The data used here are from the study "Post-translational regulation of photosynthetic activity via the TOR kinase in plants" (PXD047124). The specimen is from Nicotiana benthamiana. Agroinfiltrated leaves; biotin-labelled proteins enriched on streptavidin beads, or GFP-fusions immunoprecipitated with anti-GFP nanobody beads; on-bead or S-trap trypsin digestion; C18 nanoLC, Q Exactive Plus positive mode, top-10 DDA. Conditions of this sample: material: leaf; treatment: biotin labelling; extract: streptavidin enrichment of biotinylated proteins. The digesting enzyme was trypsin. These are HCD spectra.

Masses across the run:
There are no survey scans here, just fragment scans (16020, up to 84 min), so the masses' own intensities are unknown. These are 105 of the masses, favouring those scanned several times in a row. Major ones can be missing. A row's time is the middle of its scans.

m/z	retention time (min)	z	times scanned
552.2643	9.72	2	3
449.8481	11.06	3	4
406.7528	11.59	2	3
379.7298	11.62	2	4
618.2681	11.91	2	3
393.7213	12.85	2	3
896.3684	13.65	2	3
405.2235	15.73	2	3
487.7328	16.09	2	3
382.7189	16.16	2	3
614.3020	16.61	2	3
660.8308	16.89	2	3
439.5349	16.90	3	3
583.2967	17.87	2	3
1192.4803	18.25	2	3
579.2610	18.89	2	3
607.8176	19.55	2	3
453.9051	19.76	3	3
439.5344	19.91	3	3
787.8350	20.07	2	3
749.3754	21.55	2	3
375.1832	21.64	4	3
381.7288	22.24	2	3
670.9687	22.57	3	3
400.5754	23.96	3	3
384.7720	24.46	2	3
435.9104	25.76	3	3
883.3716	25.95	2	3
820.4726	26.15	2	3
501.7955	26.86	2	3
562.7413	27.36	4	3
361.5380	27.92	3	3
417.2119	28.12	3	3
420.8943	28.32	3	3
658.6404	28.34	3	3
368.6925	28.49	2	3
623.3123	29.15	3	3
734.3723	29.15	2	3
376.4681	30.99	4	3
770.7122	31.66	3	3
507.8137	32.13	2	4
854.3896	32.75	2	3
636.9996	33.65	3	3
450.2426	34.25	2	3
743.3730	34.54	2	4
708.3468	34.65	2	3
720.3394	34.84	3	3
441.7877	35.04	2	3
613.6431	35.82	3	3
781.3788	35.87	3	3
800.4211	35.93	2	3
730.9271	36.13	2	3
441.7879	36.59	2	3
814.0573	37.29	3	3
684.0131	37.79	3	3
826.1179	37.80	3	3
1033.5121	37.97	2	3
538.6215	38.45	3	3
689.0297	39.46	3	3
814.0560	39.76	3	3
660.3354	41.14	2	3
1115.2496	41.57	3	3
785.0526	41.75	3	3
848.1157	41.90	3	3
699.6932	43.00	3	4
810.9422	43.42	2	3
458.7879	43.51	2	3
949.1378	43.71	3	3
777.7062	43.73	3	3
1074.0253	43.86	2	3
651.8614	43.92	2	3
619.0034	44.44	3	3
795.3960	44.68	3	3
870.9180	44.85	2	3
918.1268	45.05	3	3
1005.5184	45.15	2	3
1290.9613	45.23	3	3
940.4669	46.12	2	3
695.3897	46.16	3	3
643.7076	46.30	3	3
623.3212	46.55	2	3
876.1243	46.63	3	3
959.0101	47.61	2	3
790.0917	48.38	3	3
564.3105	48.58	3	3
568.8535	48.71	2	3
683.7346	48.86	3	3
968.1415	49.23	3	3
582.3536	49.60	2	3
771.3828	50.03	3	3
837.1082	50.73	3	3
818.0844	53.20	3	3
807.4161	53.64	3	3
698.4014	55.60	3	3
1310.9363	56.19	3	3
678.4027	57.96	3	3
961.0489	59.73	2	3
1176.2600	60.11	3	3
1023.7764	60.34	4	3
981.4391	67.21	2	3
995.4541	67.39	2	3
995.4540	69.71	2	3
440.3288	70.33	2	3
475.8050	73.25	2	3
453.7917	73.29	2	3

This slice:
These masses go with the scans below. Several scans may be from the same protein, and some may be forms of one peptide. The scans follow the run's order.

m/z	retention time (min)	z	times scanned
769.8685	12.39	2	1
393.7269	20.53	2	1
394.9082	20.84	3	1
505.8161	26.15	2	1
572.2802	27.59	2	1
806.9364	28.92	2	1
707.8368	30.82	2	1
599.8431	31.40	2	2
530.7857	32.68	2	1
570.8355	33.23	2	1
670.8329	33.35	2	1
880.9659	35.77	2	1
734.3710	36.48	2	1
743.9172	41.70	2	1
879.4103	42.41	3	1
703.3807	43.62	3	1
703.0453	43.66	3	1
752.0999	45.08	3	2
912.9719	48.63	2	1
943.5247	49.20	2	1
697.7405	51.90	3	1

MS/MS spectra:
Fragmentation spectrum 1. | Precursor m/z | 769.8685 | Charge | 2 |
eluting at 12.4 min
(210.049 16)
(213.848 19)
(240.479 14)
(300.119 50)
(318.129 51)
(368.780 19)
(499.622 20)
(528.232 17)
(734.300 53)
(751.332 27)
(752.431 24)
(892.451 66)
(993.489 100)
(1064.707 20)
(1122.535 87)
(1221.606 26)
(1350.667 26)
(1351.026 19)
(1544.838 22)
Proposed sequence: TSEVETSQSQSLSR - 0.90
Source protein: Transmembrane protein 64-like isoform X1 (LOC104225264, A0A1U7WKX6, Nicotiana sylvestris)
Fragment annotation:
m/z 300.119: b(3)-H2O
m/z 318.129: b(3)
m/z 528.232: b(5)-H2O
m/z 892.451: y(8)
m/z 993.489: y(9)
m/z 1122.535: y(10)
m/z 1221.606: y(11)
m/z 1350.667: y(12)

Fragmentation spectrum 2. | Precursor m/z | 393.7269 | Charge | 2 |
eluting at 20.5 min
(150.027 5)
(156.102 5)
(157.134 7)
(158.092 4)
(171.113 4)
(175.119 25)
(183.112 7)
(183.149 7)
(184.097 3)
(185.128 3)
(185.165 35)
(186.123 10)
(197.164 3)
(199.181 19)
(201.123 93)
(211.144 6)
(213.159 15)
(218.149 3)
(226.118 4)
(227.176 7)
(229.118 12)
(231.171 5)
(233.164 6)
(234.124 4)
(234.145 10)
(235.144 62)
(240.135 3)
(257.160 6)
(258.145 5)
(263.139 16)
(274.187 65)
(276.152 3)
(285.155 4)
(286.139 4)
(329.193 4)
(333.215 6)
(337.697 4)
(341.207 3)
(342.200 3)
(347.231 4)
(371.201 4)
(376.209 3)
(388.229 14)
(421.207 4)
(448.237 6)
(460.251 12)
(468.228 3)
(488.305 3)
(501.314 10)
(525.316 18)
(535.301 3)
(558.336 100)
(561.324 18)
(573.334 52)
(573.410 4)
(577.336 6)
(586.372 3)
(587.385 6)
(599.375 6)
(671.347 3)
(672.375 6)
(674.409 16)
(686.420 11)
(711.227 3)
Proposed sequence: DLGINVR - 0.75
Source protein: Clathrin interactor EPSIN 1-like isoform X1 (LOC104231032, A0A1U7WY67, Nicotiana sylvestris), if the peptide is right
Fragment annotation:
m/z 158.092: y(1)-NH3
m/z 171.113: internal LG
m/z 175.119: y(1)
m/z 201.123: a(2)
m/z 229.118: b(2)
m/z 257.160: y(2)-NH3
m/z 258.145: a(3)
m/z 274.187: y(2)
m/z 285.155: internal GIN
m/z 286.139: b(3)
m/z 371.201: y(3)-NH3
m/z 388.229: y(3)
m/z 501.314: y(4)
m/z 558.336: y(5)

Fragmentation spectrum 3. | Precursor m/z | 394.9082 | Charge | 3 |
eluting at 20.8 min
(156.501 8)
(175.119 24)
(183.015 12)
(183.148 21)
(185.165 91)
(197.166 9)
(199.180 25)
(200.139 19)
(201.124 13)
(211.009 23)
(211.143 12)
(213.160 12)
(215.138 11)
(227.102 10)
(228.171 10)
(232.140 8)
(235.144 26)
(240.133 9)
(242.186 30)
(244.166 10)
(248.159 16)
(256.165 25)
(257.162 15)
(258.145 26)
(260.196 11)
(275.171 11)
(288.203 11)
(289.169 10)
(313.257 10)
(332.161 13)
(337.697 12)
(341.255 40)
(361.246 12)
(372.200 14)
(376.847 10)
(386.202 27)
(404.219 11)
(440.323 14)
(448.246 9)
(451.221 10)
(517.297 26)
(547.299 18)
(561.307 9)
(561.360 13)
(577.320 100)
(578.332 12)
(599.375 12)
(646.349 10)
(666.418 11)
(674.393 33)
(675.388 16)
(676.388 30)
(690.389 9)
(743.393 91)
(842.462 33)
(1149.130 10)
Proposed sequence: VLKVPEIEQK - 0.99
Source protein: Clathrin interactor EPSIN 1-like isoform X1 (LOC104231032, A0A1U7WY67, Nicotiana sylvestris)
Fragment annotation:
m/z 185.165: a(2)
m/z 213.160: b(2)
m/z 257.162: y(2)-H2O
m/z 258.145: y(2)-NH3
m/z 275.171: y(2)
m/z 313.257: a(3)
m/z 341.255: b(3)
m/z 372.200: y(6) 2+
m/z 386.202: y(3)-H2O
m/z 440.323: b(4)
m/z 517.297: y(4)
m/z 666.418: b(6)
m/z 743.393: y(6)
m/z 842.462: y(7)

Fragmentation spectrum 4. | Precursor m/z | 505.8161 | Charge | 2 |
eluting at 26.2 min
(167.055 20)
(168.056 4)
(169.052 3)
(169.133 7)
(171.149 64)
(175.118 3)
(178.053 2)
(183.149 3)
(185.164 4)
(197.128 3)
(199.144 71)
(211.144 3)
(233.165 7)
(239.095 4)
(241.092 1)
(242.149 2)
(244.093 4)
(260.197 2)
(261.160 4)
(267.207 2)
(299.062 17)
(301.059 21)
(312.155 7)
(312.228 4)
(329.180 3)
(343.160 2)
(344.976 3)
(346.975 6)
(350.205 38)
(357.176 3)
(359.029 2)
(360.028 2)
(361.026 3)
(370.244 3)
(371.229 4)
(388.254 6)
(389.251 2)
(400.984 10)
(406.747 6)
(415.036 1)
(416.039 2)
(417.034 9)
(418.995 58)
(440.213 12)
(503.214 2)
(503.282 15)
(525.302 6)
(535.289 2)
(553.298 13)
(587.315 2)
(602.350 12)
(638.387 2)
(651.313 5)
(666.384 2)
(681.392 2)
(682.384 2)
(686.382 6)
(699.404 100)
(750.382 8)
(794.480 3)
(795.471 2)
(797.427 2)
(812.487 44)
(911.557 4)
Proposed sequence: VVLPVDQLK - 0.99
Source protein: GEM-like protein 1 (LOC104233223, A0A1U7XD53, Nicotiana sylvestris)
Fragment annotation:
m/z 169.133: internal PV-CO
m/z 171.149: a(2)
m/z 183.149: internal LP-CO
m/z 197.128: internal PV
m/z 199.144: b(2)
m/z 211.144: internal LP
m/z 242.149: internal QL
m/z 244.093: internal DQ
m/z 260.197: y(2)
m/z 312.155: internal PVD
m/z 312.228: b(3)
m/z 343.160: internal VDQ
m/z 350.205: y(6) 2+
m/z 357.176: internal DQL
m/z 370.244: y(3)-H2O
m/z 371.229: y(3)-NH3
m/z 388.254: y(3)
m/z 406.747: y(7) 2+
m/z 440.213: internal PVDQ
m/z 503.282: y(4)
m/z 553.298: internal PVDQL
m/z 602.350: y(5)
m/z 681.392: y(6)-H2O
m/z 699.404: y(6)
m/z 794.480: y(7)-H2O
m/z 812.487: y(7)
m/z 911.557: y(8)

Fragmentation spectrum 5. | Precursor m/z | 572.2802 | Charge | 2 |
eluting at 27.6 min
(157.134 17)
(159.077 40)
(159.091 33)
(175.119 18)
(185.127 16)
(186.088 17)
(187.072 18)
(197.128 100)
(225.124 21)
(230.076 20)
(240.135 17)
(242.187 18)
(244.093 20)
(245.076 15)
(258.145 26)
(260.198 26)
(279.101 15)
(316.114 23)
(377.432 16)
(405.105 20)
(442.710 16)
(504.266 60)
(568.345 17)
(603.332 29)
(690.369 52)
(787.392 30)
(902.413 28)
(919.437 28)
Proposed sequence: (pyro)-QIDNSVDELK - 0.99
Source protein: Pollen-specific leucine-rich repeat extensin-like protein 2 (LOC104230891, A0A1U7X6K0, Nicotiana sylvestris)
Fragment annotation:
m/z 197.128: a(2)
m/z 225.124: b(2)
m/z 230.076: internal DN
m/z 242.187: y(2)-H2O
m/z 245.076: internal DE
m/z 260.198: y(2)
m/z 504.266: y(4)
m/z 603.332: y(5)
m/z 690.369: y(6)
m/z 787.392: y(7)-NH3
m/z 902.413: y(8)-NH3
m/z 919.437: y(8)

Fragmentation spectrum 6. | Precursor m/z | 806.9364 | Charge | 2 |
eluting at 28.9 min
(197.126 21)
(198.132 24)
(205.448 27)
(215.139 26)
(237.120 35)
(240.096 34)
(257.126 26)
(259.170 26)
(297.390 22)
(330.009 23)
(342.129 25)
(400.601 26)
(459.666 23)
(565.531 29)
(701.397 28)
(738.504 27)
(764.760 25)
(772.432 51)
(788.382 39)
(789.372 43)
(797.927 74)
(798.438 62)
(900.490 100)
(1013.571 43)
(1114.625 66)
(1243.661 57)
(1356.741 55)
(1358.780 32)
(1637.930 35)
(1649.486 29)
Proposed sequence: QQLETIQAENGLLR - 0.99
Source protein: Uncharacterized protein LOC104213483 (LOC104213483, A0A1U7V8L7, Nicotiana sylvestris)
Fragment annotation:
m/z 215.139: internal TI
m/z 240.096: b(2)-NH3
m/z 257.126: b(2)
m/z 701.397: y(6)
m/z 772.432: y(7)
m/z 797.927: parent-H2O 2+
m/z 798.438: parent-NH3 2+
m/z 900.490: y(8)
m/z 1013.571: y(9)
m/z 1114.625: y(10)
m/z 1243.661: y(11)
m/z 1356.741: y(12)

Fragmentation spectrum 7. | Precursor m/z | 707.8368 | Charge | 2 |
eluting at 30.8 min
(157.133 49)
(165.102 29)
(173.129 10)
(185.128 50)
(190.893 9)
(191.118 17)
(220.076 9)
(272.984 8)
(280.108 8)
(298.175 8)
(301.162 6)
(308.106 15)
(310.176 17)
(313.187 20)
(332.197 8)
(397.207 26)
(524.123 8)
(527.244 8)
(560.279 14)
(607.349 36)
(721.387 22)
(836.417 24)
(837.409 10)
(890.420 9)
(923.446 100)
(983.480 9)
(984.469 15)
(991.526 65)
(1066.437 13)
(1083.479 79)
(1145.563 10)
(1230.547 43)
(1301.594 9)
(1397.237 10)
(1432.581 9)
Proposed sequence: LAFC(cam)SDNPLSYK - 0.99
Source protein: GEM-like protein 1 (LOC104233223, A0A1U7XD53, Nicotiana sylvestris)
Fragment annotation:
m/z 157.133: a(2)
m/z 185.128: b(2)
m/z 298.175: internal PLS
m/z 308.106: internal FC(cam)
m/z 310.176: y(2)
m/z 332.197: b(3)
m/z 397.207: y(3)
m/z 607.349: y(5)
m/z 721.387: y(6)
m/z 836.417: y(7)
m/z 923.446: y(8)
m/z 1083.479: y(9)
m/z 1230.547: y(10)
m/z 1301.594: y(11)

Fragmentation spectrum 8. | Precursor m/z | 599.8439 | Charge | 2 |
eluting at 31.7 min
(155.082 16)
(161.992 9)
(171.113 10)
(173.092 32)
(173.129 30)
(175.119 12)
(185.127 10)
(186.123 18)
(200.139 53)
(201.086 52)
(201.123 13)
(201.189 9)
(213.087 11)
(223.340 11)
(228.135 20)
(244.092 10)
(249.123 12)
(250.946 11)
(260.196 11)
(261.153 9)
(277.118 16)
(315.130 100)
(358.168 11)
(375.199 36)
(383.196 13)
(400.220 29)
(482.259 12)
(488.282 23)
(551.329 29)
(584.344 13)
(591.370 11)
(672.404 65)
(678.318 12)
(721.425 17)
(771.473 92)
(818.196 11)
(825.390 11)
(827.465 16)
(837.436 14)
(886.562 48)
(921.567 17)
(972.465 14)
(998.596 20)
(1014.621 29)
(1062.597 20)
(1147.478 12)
Proposed sequence: AENIVALLNNK - 0.99
Source protein: Clathrin interactor EPSIN 1-like isoform X1 (LOC104231032, A0A1U7WY67, Nicotiana sylvestris)
Fragment annotation:
m/z 171.113: internal VA
m/z 173.092: a(2)
m/z 185.127: internal AL
m/z 200.139: internal NI-CO
m/z 201.086: b(2)
m/z 228.135: internal NI
m/z 244.092: internal EN
m/z 261.153: y(2)
m/z 315.130: b(3)
m/z 358.168: y(3)-NH3
m/z 375.199: y(3)
m/z 488.282: y(4)
m/z 584.344: y(5)-NH3
m/z 672.404: y(6)
m/z 771.473: y(7)
m/z 998.596: y(9)

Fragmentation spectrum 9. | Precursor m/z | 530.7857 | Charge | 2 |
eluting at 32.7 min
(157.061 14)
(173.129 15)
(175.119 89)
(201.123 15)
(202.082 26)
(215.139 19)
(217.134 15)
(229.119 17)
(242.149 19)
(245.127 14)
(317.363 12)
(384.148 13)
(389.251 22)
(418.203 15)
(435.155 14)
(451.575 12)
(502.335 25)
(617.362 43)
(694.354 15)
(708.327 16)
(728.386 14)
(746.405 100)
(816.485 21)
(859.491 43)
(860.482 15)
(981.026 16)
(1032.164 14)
Proposed sequence: NSLEDLLTR - 0.99
Source protein: a variant or close relative of Probable WRKY transcription factor 26 isoform X1 (LOC104244191, A0A1U7Y0Z9, Nicotiana sylvestris)
Fragment annotation:
m/z 173.129: internal SL-CO
m/z 175.119: y(1)
m/z 201.123: internal SL
m/z 202.082: b(2)
m/z 215.139: internal LT
m/z 229.119: internal DL
m/z 389.251: y(3)
m/z 502.335: y(4)
m/z 617.362: y(5)
m/z 746.405: y(6)
m/z 859.491: y(7)

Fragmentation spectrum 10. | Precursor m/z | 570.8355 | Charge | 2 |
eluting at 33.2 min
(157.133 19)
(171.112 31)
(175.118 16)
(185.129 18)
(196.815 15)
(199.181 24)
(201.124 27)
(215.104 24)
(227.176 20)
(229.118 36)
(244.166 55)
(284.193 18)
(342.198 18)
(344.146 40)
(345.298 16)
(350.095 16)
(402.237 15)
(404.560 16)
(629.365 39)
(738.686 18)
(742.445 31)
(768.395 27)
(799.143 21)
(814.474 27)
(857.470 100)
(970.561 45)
Proposed sequence: GLIDLNISAPK - 0.99
Source protein: a variant or close relative of Clathrin interactor EPSIN 1-like isoform X1 (LOC104231032, A0A1U7WY67, Nicotiana sylvestris)
Fragment annotation:
m/z 171.112: b(2)
m/z 199.181: internal LI-CO
m/z 201.124: internal IS
m/z 227.176: internal LI
m/z 229.118: internal ID
m/z 244.166: y(2)
m/z 284.193: b(3)
m/z 402.237: y(4)
m/z 629.365: y(6)
m/z 742.445: y(7)
m/z 857.470: y(8)
m/z 970.561: y(9)

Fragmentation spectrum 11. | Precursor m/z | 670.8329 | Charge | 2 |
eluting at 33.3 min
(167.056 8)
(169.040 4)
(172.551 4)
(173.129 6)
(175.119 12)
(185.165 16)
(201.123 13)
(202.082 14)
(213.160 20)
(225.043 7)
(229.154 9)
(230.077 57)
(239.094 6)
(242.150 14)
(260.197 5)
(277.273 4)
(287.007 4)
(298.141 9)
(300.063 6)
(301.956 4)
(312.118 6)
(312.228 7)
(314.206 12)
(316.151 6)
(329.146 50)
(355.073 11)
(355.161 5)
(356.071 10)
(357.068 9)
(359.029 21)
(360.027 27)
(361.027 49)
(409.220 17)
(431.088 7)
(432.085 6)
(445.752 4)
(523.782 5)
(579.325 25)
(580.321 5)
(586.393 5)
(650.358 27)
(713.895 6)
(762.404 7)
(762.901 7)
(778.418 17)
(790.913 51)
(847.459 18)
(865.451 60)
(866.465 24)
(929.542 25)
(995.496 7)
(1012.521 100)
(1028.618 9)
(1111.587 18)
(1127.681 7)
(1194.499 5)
Proposed sequence: NDVFSQAGISFR - 0.99
Source protein: Uncharacterized protein LOC104213483 (LOC104213483, A0A1U7V8L7, Nicotiana sylvestris)
Fragment annotation:
m/z 173.129: internal IS-CO
m/z 175.119: y(1)
m/z 201.123: internal IS
m/z 202.082: a(2)
m/z 230.077: b(2)
m/z 242.150: internal AGI
m/z 312.118: b(3)-NH3
m/z 329.146: b(3)
m/z 409.220: y(3)
m/z 579.325: y(5)
m/z 650.358: y(6)
m/z 778.418: y(7)
m/z 865.451: y(8)
m/z 995.496: y(9)-NH3
m/z 1012.521: y(9)
m/z 1111.587: y(10)

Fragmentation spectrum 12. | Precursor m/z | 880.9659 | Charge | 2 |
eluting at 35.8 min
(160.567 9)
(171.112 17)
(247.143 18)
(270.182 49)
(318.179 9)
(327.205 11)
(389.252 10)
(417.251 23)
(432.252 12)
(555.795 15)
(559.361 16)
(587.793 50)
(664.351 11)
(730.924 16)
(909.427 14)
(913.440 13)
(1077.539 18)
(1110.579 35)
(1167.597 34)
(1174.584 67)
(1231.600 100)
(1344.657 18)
Proposed sequence: GIVFLGPPATSM(ox)AALGDK - 0.90
Source protein: Acetyl-CoA carboxylase 1 (LOC107784654, A0AC58SC23, Nicotiana tabacum)
Fragment annotation:
m/z 171.112: b(2)
m/z 247.143: internal VF
m/z 270.182: b(3)
m/z 389.252: a(4)
m/z 417.251: b(4)
m/z 432.252: y(4)
m/z 555.795: y(12)-CH4SO 2+
m/z 587.793: y(12) 2+
m/z 909.427: y(9)
m/z 1077.539: y(11)
m/z 1110.579: y(12)-CH4SO
m/z 1167.597: y(13)-CH4SO
m/z 1174.584: y(12)
m/z 1231.600: y(13)
m/z 1344.657: y(14)

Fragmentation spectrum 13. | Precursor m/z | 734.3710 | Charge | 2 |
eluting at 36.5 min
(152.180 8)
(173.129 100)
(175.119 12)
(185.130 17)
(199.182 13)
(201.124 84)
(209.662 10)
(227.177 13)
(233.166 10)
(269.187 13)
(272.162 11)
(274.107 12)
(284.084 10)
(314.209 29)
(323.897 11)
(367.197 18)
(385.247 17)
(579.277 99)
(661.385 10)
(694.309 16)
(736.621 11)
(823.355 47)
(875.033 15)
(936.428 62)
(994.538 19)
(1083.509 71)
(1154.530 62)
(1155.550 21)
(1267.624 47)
Proposed sequence: TVIAFIEDPDGYK - 0.99
Source protein: lactoylglutathione lyase (LOC104215456, A0A1U7VF87, Nicotiana sylvestris)
Fragment annotation:
m/z 173.129: a(2)
m/z 185.130: internal IA
m/z 201.124: b(2)
m/z 314.209: b(3)
m/z 367.197: y(3)
m/z 385.247: b(4)
m/z 579.277: y(5)
m/z 694.309: y(6)
m/z 823.355: y(7)
m/z 936.428: y(8)
m/z 1083.509: y(9)
m/z 1154.530: y(10)
m/z 1267.624: y(11)

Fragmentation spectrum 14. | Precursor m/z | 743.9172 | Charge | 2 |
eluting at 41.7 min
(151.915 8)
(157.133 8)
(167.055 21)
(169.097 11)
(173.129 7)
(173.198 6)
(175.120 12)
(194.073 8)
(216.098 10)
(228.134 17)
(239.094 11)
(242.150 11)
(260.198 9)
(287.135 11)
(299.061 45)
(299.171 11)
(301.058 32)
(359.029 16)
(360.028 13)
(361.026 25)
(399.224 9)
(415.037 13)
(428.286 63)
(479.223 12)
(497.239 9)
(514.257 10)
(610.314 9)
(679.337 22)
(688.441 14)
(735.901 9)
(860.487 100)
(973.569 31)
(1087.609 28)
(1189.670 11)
Proposed sequence: IGGATNIGDFLPALK - 0.99
Source protein: Isoflavone 2'-hydroxylase-like (LOC104242824, A0A1U7YBQ6, Nicotiana sylvestris)
Fragment annotation:
m/z 169.097: internal PA
m/z 216.098: internal TN
m/z 228.134: b(3)
m/z 260.198: y(2)
m/z 287.135: internal ATN
m/z 299.171: b(4)
m/z 428.286: y(4)
m/z 497.239: b(6)-NH3
m/z 514.257: b(6)
m/z 610.314: b(7)-NH3
m/z 688.441: y(6)
m/z 860.487: y(8)
m/z 973.569: y(9)
m/z 1087.609: y(10)

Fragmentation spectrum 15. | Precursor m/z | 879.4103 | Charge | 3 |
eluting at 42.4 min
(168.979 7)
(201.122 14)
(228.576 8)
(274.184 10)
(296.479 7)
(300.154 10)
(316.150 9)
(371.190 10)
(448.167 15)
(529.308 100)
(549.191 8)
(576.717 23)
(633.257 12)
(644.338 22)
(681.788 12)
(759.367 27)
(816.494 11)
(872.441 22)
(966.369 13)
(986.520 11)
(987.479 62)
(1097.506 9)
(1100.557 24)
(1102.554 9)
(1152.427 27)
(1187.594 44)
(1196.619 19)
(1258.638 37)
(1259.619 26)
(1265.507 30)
Proposed sequence: M(ox)SEGQAM(ox)QAGELIASLDLDDPSAVR - 0.99
Source protein: a variant or close relative of Acetyl-CoA carboxylase 1 (LOC107784654, A0AC58SC23, Nicotiana tabacum)
Fragment annotation:
m/z 201.122: internal SL
m/z 274.184: y(2)
m/z 300.154: internal GEL
m/z 316.150: internal SLD
m/z 371.190: internal AGEL
m/z 529.308: y(5)
m/z 549.191: b(5)
m/z 644.338: y(6)
m/z 759.367: y(7)
m/z 872.441: y(8)
m/z 966.369: b(9)
m/z 987.479: y(9)
m/z 1100.557: y(10)
m/z 1152.427: b(11)
m/z 1187.594: y(11)
m/z 1258.638: y(12)
m/z 1265.507: b(12)

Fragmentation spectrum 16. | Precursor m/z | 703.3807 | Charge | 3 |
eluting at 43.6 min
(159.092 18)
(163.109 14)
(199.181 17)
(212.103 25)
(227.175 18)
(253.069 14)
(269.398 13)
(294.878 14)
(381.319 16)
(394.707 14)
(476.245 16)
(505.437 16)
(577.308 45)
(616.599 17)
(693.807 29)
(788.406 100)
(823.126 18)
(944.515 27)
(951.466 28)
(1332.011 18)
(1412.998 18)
Proposed sequence: LILSLM(ox)EQLVYPNPAAYR with an M+1 precursor - 0.90
Source protein: Acetyl-CoA carboxylase 1 (LOC107784654, A0AC58SC23, Nicotiana tabacum)
Fragment annotation:
m/z 199.181: a(2)
m/z 212.103: internal PN
m/z 227.175: b(2)
m/z 394.707: y(7) 2+
m/z 476.245: y(8) 2+
m/z 577.308: y(5)
m/z 788.406: y(7)
m/z 944.515: b(8)
m/z 951.466: y(8)

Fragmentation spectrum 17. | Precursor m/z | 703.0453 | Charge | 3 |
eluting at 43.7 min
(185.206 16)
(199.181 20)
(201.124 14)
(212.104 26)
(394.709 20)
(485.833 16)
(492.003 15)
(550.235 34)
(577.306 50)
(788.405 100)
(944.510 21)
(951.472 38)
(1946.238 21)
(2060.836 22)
Proposed sequence: LILSLM(ox)EQLVYPNPAAYR - 0.60
Source protein: Acetyl-CoA carboxylase 1 (LOC107784654, A0AC58SC23, Nicotiana tabacum), if the peptide is right
Fragment annotation:
m/z 199.181: a(2)
m/z 201.124: internal LS
m/z 212.104: internal PN
m/z 394.709: y(7) 2+
m/z 577.306: y(5)
m/z 788.405: y(7)
m/z 944.510: b(8)
m/z 951.472: y(8)

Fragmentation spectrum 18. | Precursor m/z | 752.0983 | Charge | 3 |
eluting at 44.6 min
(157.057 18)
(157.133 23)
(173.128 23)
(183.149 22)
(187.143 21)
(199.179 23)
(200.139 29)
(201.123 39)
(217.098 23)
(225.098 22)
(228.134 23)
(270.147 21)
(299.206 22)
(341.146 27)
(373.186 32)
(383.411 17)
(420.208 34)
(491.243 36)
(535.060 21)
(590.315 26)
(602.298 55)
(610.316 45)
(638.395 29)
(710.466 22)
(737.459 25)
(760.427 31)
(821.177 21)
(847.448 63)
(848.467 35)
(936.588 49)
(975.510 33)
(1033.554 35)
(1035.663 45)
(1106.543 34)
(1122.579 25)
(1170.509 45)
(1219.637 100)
Proposed sequence: AKVPLSILNVPFQSGIVAGESK - 0.99
Source protein: Uncharacterized protein LOC104213483 (LOC104213483, A0A1U7V8L7, Nicotiana sylvestris)
Fragment annotation:
m/z 173.128: internal LS-CO
m/z 200.139: b(2)
m/z 201.123: internal LS
m/z 228.134: internal LN
m/z 299.206: b(3)
m/z 373.186: internal PFQ
m/z 420.208: y(4)
m/z 491.243: y(5)
m/z 590.315: y(6)
m/z 610.316: y(12) 2+
m/z 760.427: y(8)
m/z 847.448: y(9)
m/z 936.588: b(9)
m/z 975.510: y(10)
m/z 1035.663: b(10)
m/z 1122.579: y(11)
m/z 1219.637: y(12)

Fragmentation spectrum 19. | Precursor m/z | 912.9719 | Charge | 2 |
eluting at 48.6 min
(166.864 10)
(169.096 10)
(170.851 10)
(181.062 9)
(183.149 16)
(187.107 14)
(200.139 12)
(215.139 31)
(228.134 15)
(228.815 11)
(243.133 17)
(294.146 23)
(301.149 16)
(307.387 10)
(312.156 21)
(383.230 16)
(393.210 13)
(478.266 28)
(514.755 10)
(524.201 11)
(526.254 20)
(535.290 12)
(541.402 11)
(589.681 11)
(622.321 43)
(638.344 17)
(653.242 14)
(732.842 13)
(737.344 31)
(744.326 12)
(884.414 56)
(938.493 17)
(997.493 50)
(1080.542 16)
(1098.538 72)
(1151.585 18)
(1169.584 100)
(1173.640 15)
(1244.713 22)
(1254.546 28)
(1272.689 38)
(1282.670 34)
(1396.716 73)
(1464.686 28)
Proposed sequence: ELSLNLGTLFDSGPSFK - 0.98
Source protein: Uncharacterized protein LOC104213483 (LOC104213483, A0A1U7V8L7, Nicotiana sylvestris)
Fragment annotation:
m/z 215.139: a(2)
m/z 243.133: b(2)
m/z 312.156: b(3)-H2O
m/z 478.266: y(4)
m/z 535.290: y(5)
m/z 622.321: y(6)
m/z 737.344: y(7)
m/z 884.414: y(8)
m/z 997.493: y(9)
m/z 1080.542: y(10)-H2O
m/z 1098.538: y(10)

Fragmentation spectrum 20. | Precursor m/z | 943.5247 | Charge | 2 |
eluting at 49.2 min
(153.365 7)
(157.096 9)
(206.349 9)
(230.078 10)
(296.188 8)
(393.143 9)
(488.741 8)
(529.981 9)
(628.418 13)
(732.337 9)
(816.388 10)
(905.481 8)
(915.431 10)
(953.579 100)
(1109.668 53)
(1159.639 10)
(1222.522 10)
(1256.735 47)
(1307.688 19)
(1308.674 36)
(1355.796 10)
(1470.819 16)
Proposed sequence: GVASTDVFGVPIDILVQR - 0.90
Source protein: Uncharacterized Rho GTPase-activating protein At5g61530 (LOC104216851, A0A1U7VTP0, Nicotiana sylvestris)
Fragment annotation:
m/z 157.096: b(2)
m/z 628.418: y(5)
m/z 816.388: b(9)-H2O
m/z 953.579: y(8)
m/z 1109.668: y(10)
m/z 1256.735: y(11)
m/z 1355.796: y(12)
m/z 1470.819: y(13)

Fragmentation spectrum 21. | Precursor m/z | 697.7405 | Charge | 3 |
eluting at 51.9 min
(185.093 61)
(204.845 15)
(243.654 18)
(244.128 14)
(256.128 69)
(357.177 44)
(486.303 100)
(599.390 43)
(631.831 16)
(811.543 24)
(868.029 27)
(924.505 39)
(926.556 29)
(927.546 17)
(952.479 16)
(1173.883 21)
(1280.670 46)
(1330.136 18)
Proposed sequence: (ac)-AAATPLLKDELDIVIPTIR - 0.90
Source protein: a variant or close relative of UDP-arabinopyranose mutase (LOC104238946, A0A1U7XZ24, Nicotiana sylvestris)
Fragment annotation:
m/z 185.093: b(2)
m/z 243.654: y(4) 2+
m/z 244.128: internal KD
m/z 256.128: b(3)
m/z 357.177: b(4)
m/z 486.303: y(4)
m/z 599.390: y(5)
m/z 631.831: b(12)-H2O 2+
m/z 811.543: y(7)
m/z 868.029: y(15) 2+
m/z 926.556: y(8)
m/z 1280.670: b(12)

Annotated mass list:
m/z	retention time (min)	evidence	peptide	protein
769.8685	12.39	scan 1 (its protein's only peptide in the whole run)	TSEVETSQSQSLSR	Transmembrane protein 64-like isoform X1 (A0A1U7WKX6) (rests on one peptide)
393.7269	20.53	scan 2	DLGINVR (uncertain)	Clathrin interactor EPSIN 1-like isoform X1 (A0A1U7WY67), if the peptide is right
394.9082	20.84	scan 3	VLKVPEIEQK	Clathrin interactor EPSIN 1-like isoform X1 (A0A1U7WY67)
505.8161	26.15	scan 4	VVLPVDQLK	GEM-like protein 1 (A0A1U7XD53)
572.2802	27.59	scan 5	(pyro)-QIDNSVDELK	Pollen-specific leucine-rich repeat extensin-like protein 2 (A0A1U7X6K0)
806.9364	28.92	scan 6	QQLETIQAENGLLR	Uncharacterized protein LOC104213483 (A0A1U7V8L7)
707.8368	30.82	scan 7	LAFC(cam)SDNPLSYK	GEM-like protein 1 (A0A1U7XD53)
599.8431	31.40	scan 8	AENIVALLNNK	Clathrin interactor EPSIN 1-like isoform X1 (A0A1U7WY67)
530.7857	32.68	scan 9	NSLEDLLTR	a variant or close relative of Probable WRKY transcription factor 26 isoform X1 (A0A1U7Y0Z9)
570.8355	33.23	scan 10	GLIDLNISAPK	a variant or close relative of Clathrin interactor EPSIN 1-like isoform X1 (A0A1U7WY67)
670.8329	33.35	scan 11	NDVFSQAGISFR	Uncharacterized protein LOC104213483 (A0A1U7V8L7)
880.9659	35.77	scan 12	GIVFLGPPATSM(ox)AALGDK	Acetyl-CoA carboxylase 1 (A0AC58SC23)
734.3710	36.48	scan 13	TVIAFIEDPDGYK	lactoylglutathione lyase (A0A1U7VF87)
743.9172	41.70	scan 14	IGGATNIGDFLPALK	Isoflavone 2'-hydroxylase-like (A0A1U7YBQ6)
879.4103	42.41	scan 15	M(ox)SEGQAM(ox)QAGELIASLDLDDPSAVR	a variant or close relative of Acetyl-CoA carboxylase 1 (A0AC58SC23)
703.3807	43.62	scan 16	LILSLM(ox)EQLVYPNPAAYR with an M+1 precursor	Acetyl-CoA carboxylase 1 (A0AC58SC23)
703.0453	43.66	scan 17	LILSLM(ox)EQLVYPNPAAYR (uncertain)	Acetyl-CoA carboxylase 1 (A0AC58SC23), if the peptide is right
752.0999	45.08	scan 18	AKVPLSILNVPFQSGIVAGESK	Uncharacterized protein LOC104213483 (A0A1U7V8L7)
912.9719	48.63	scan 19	ELSLNLGTLFDSGPSFK	Uncharacterized protein LOC104213483 (A0A1U7V8L7)
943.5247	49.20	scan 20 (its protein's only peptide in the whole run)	GVASTDVFGVPIDILVQR	Uncharacterized Rho GTPase-activating protein At5g61530 (A0A1U7VTP0) (rests on one peptide)
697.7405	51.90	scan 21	(ac)-AAATPLLKDELDIVIPTIR	a variant or close relative of UDP-arabinopyranose mutase (A0A1U7XZ24)

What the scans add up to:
- Scans 3, 8 and 10: 3 peptides of Clathrin interactor EPSIN 1-like isoform X1 (LOC104231032, A0A1U7WY67, Nicotiana sylvestris) or of its close relatives. Scan 2 may belong here too.
- Scans 4 and 7: 2 peptides of GEM-like protein 1 (LOC104233223, A0A1U7XD53, Nicotiana sylvestris). These scans cover residues 212-223 and 235-243 of its 293 residues.
- Scans 6, 11, 18 and 19: 4 peptides of Uncharacterized protein LOC104213483 (LOC104213483, A0A1U7V8L7, Nicotiana sylvestris). These scans cover residues 17-55, 220-231 and 270-283 of its 330 residues.
- Scans 12, 15 and 16: 3 peptides of Acetyl-CoA carboxylase 1 (LOC107784654, A0AC58SC23, Nicotiana tabacum) or of its close relatives. Scan 17 may belong here too.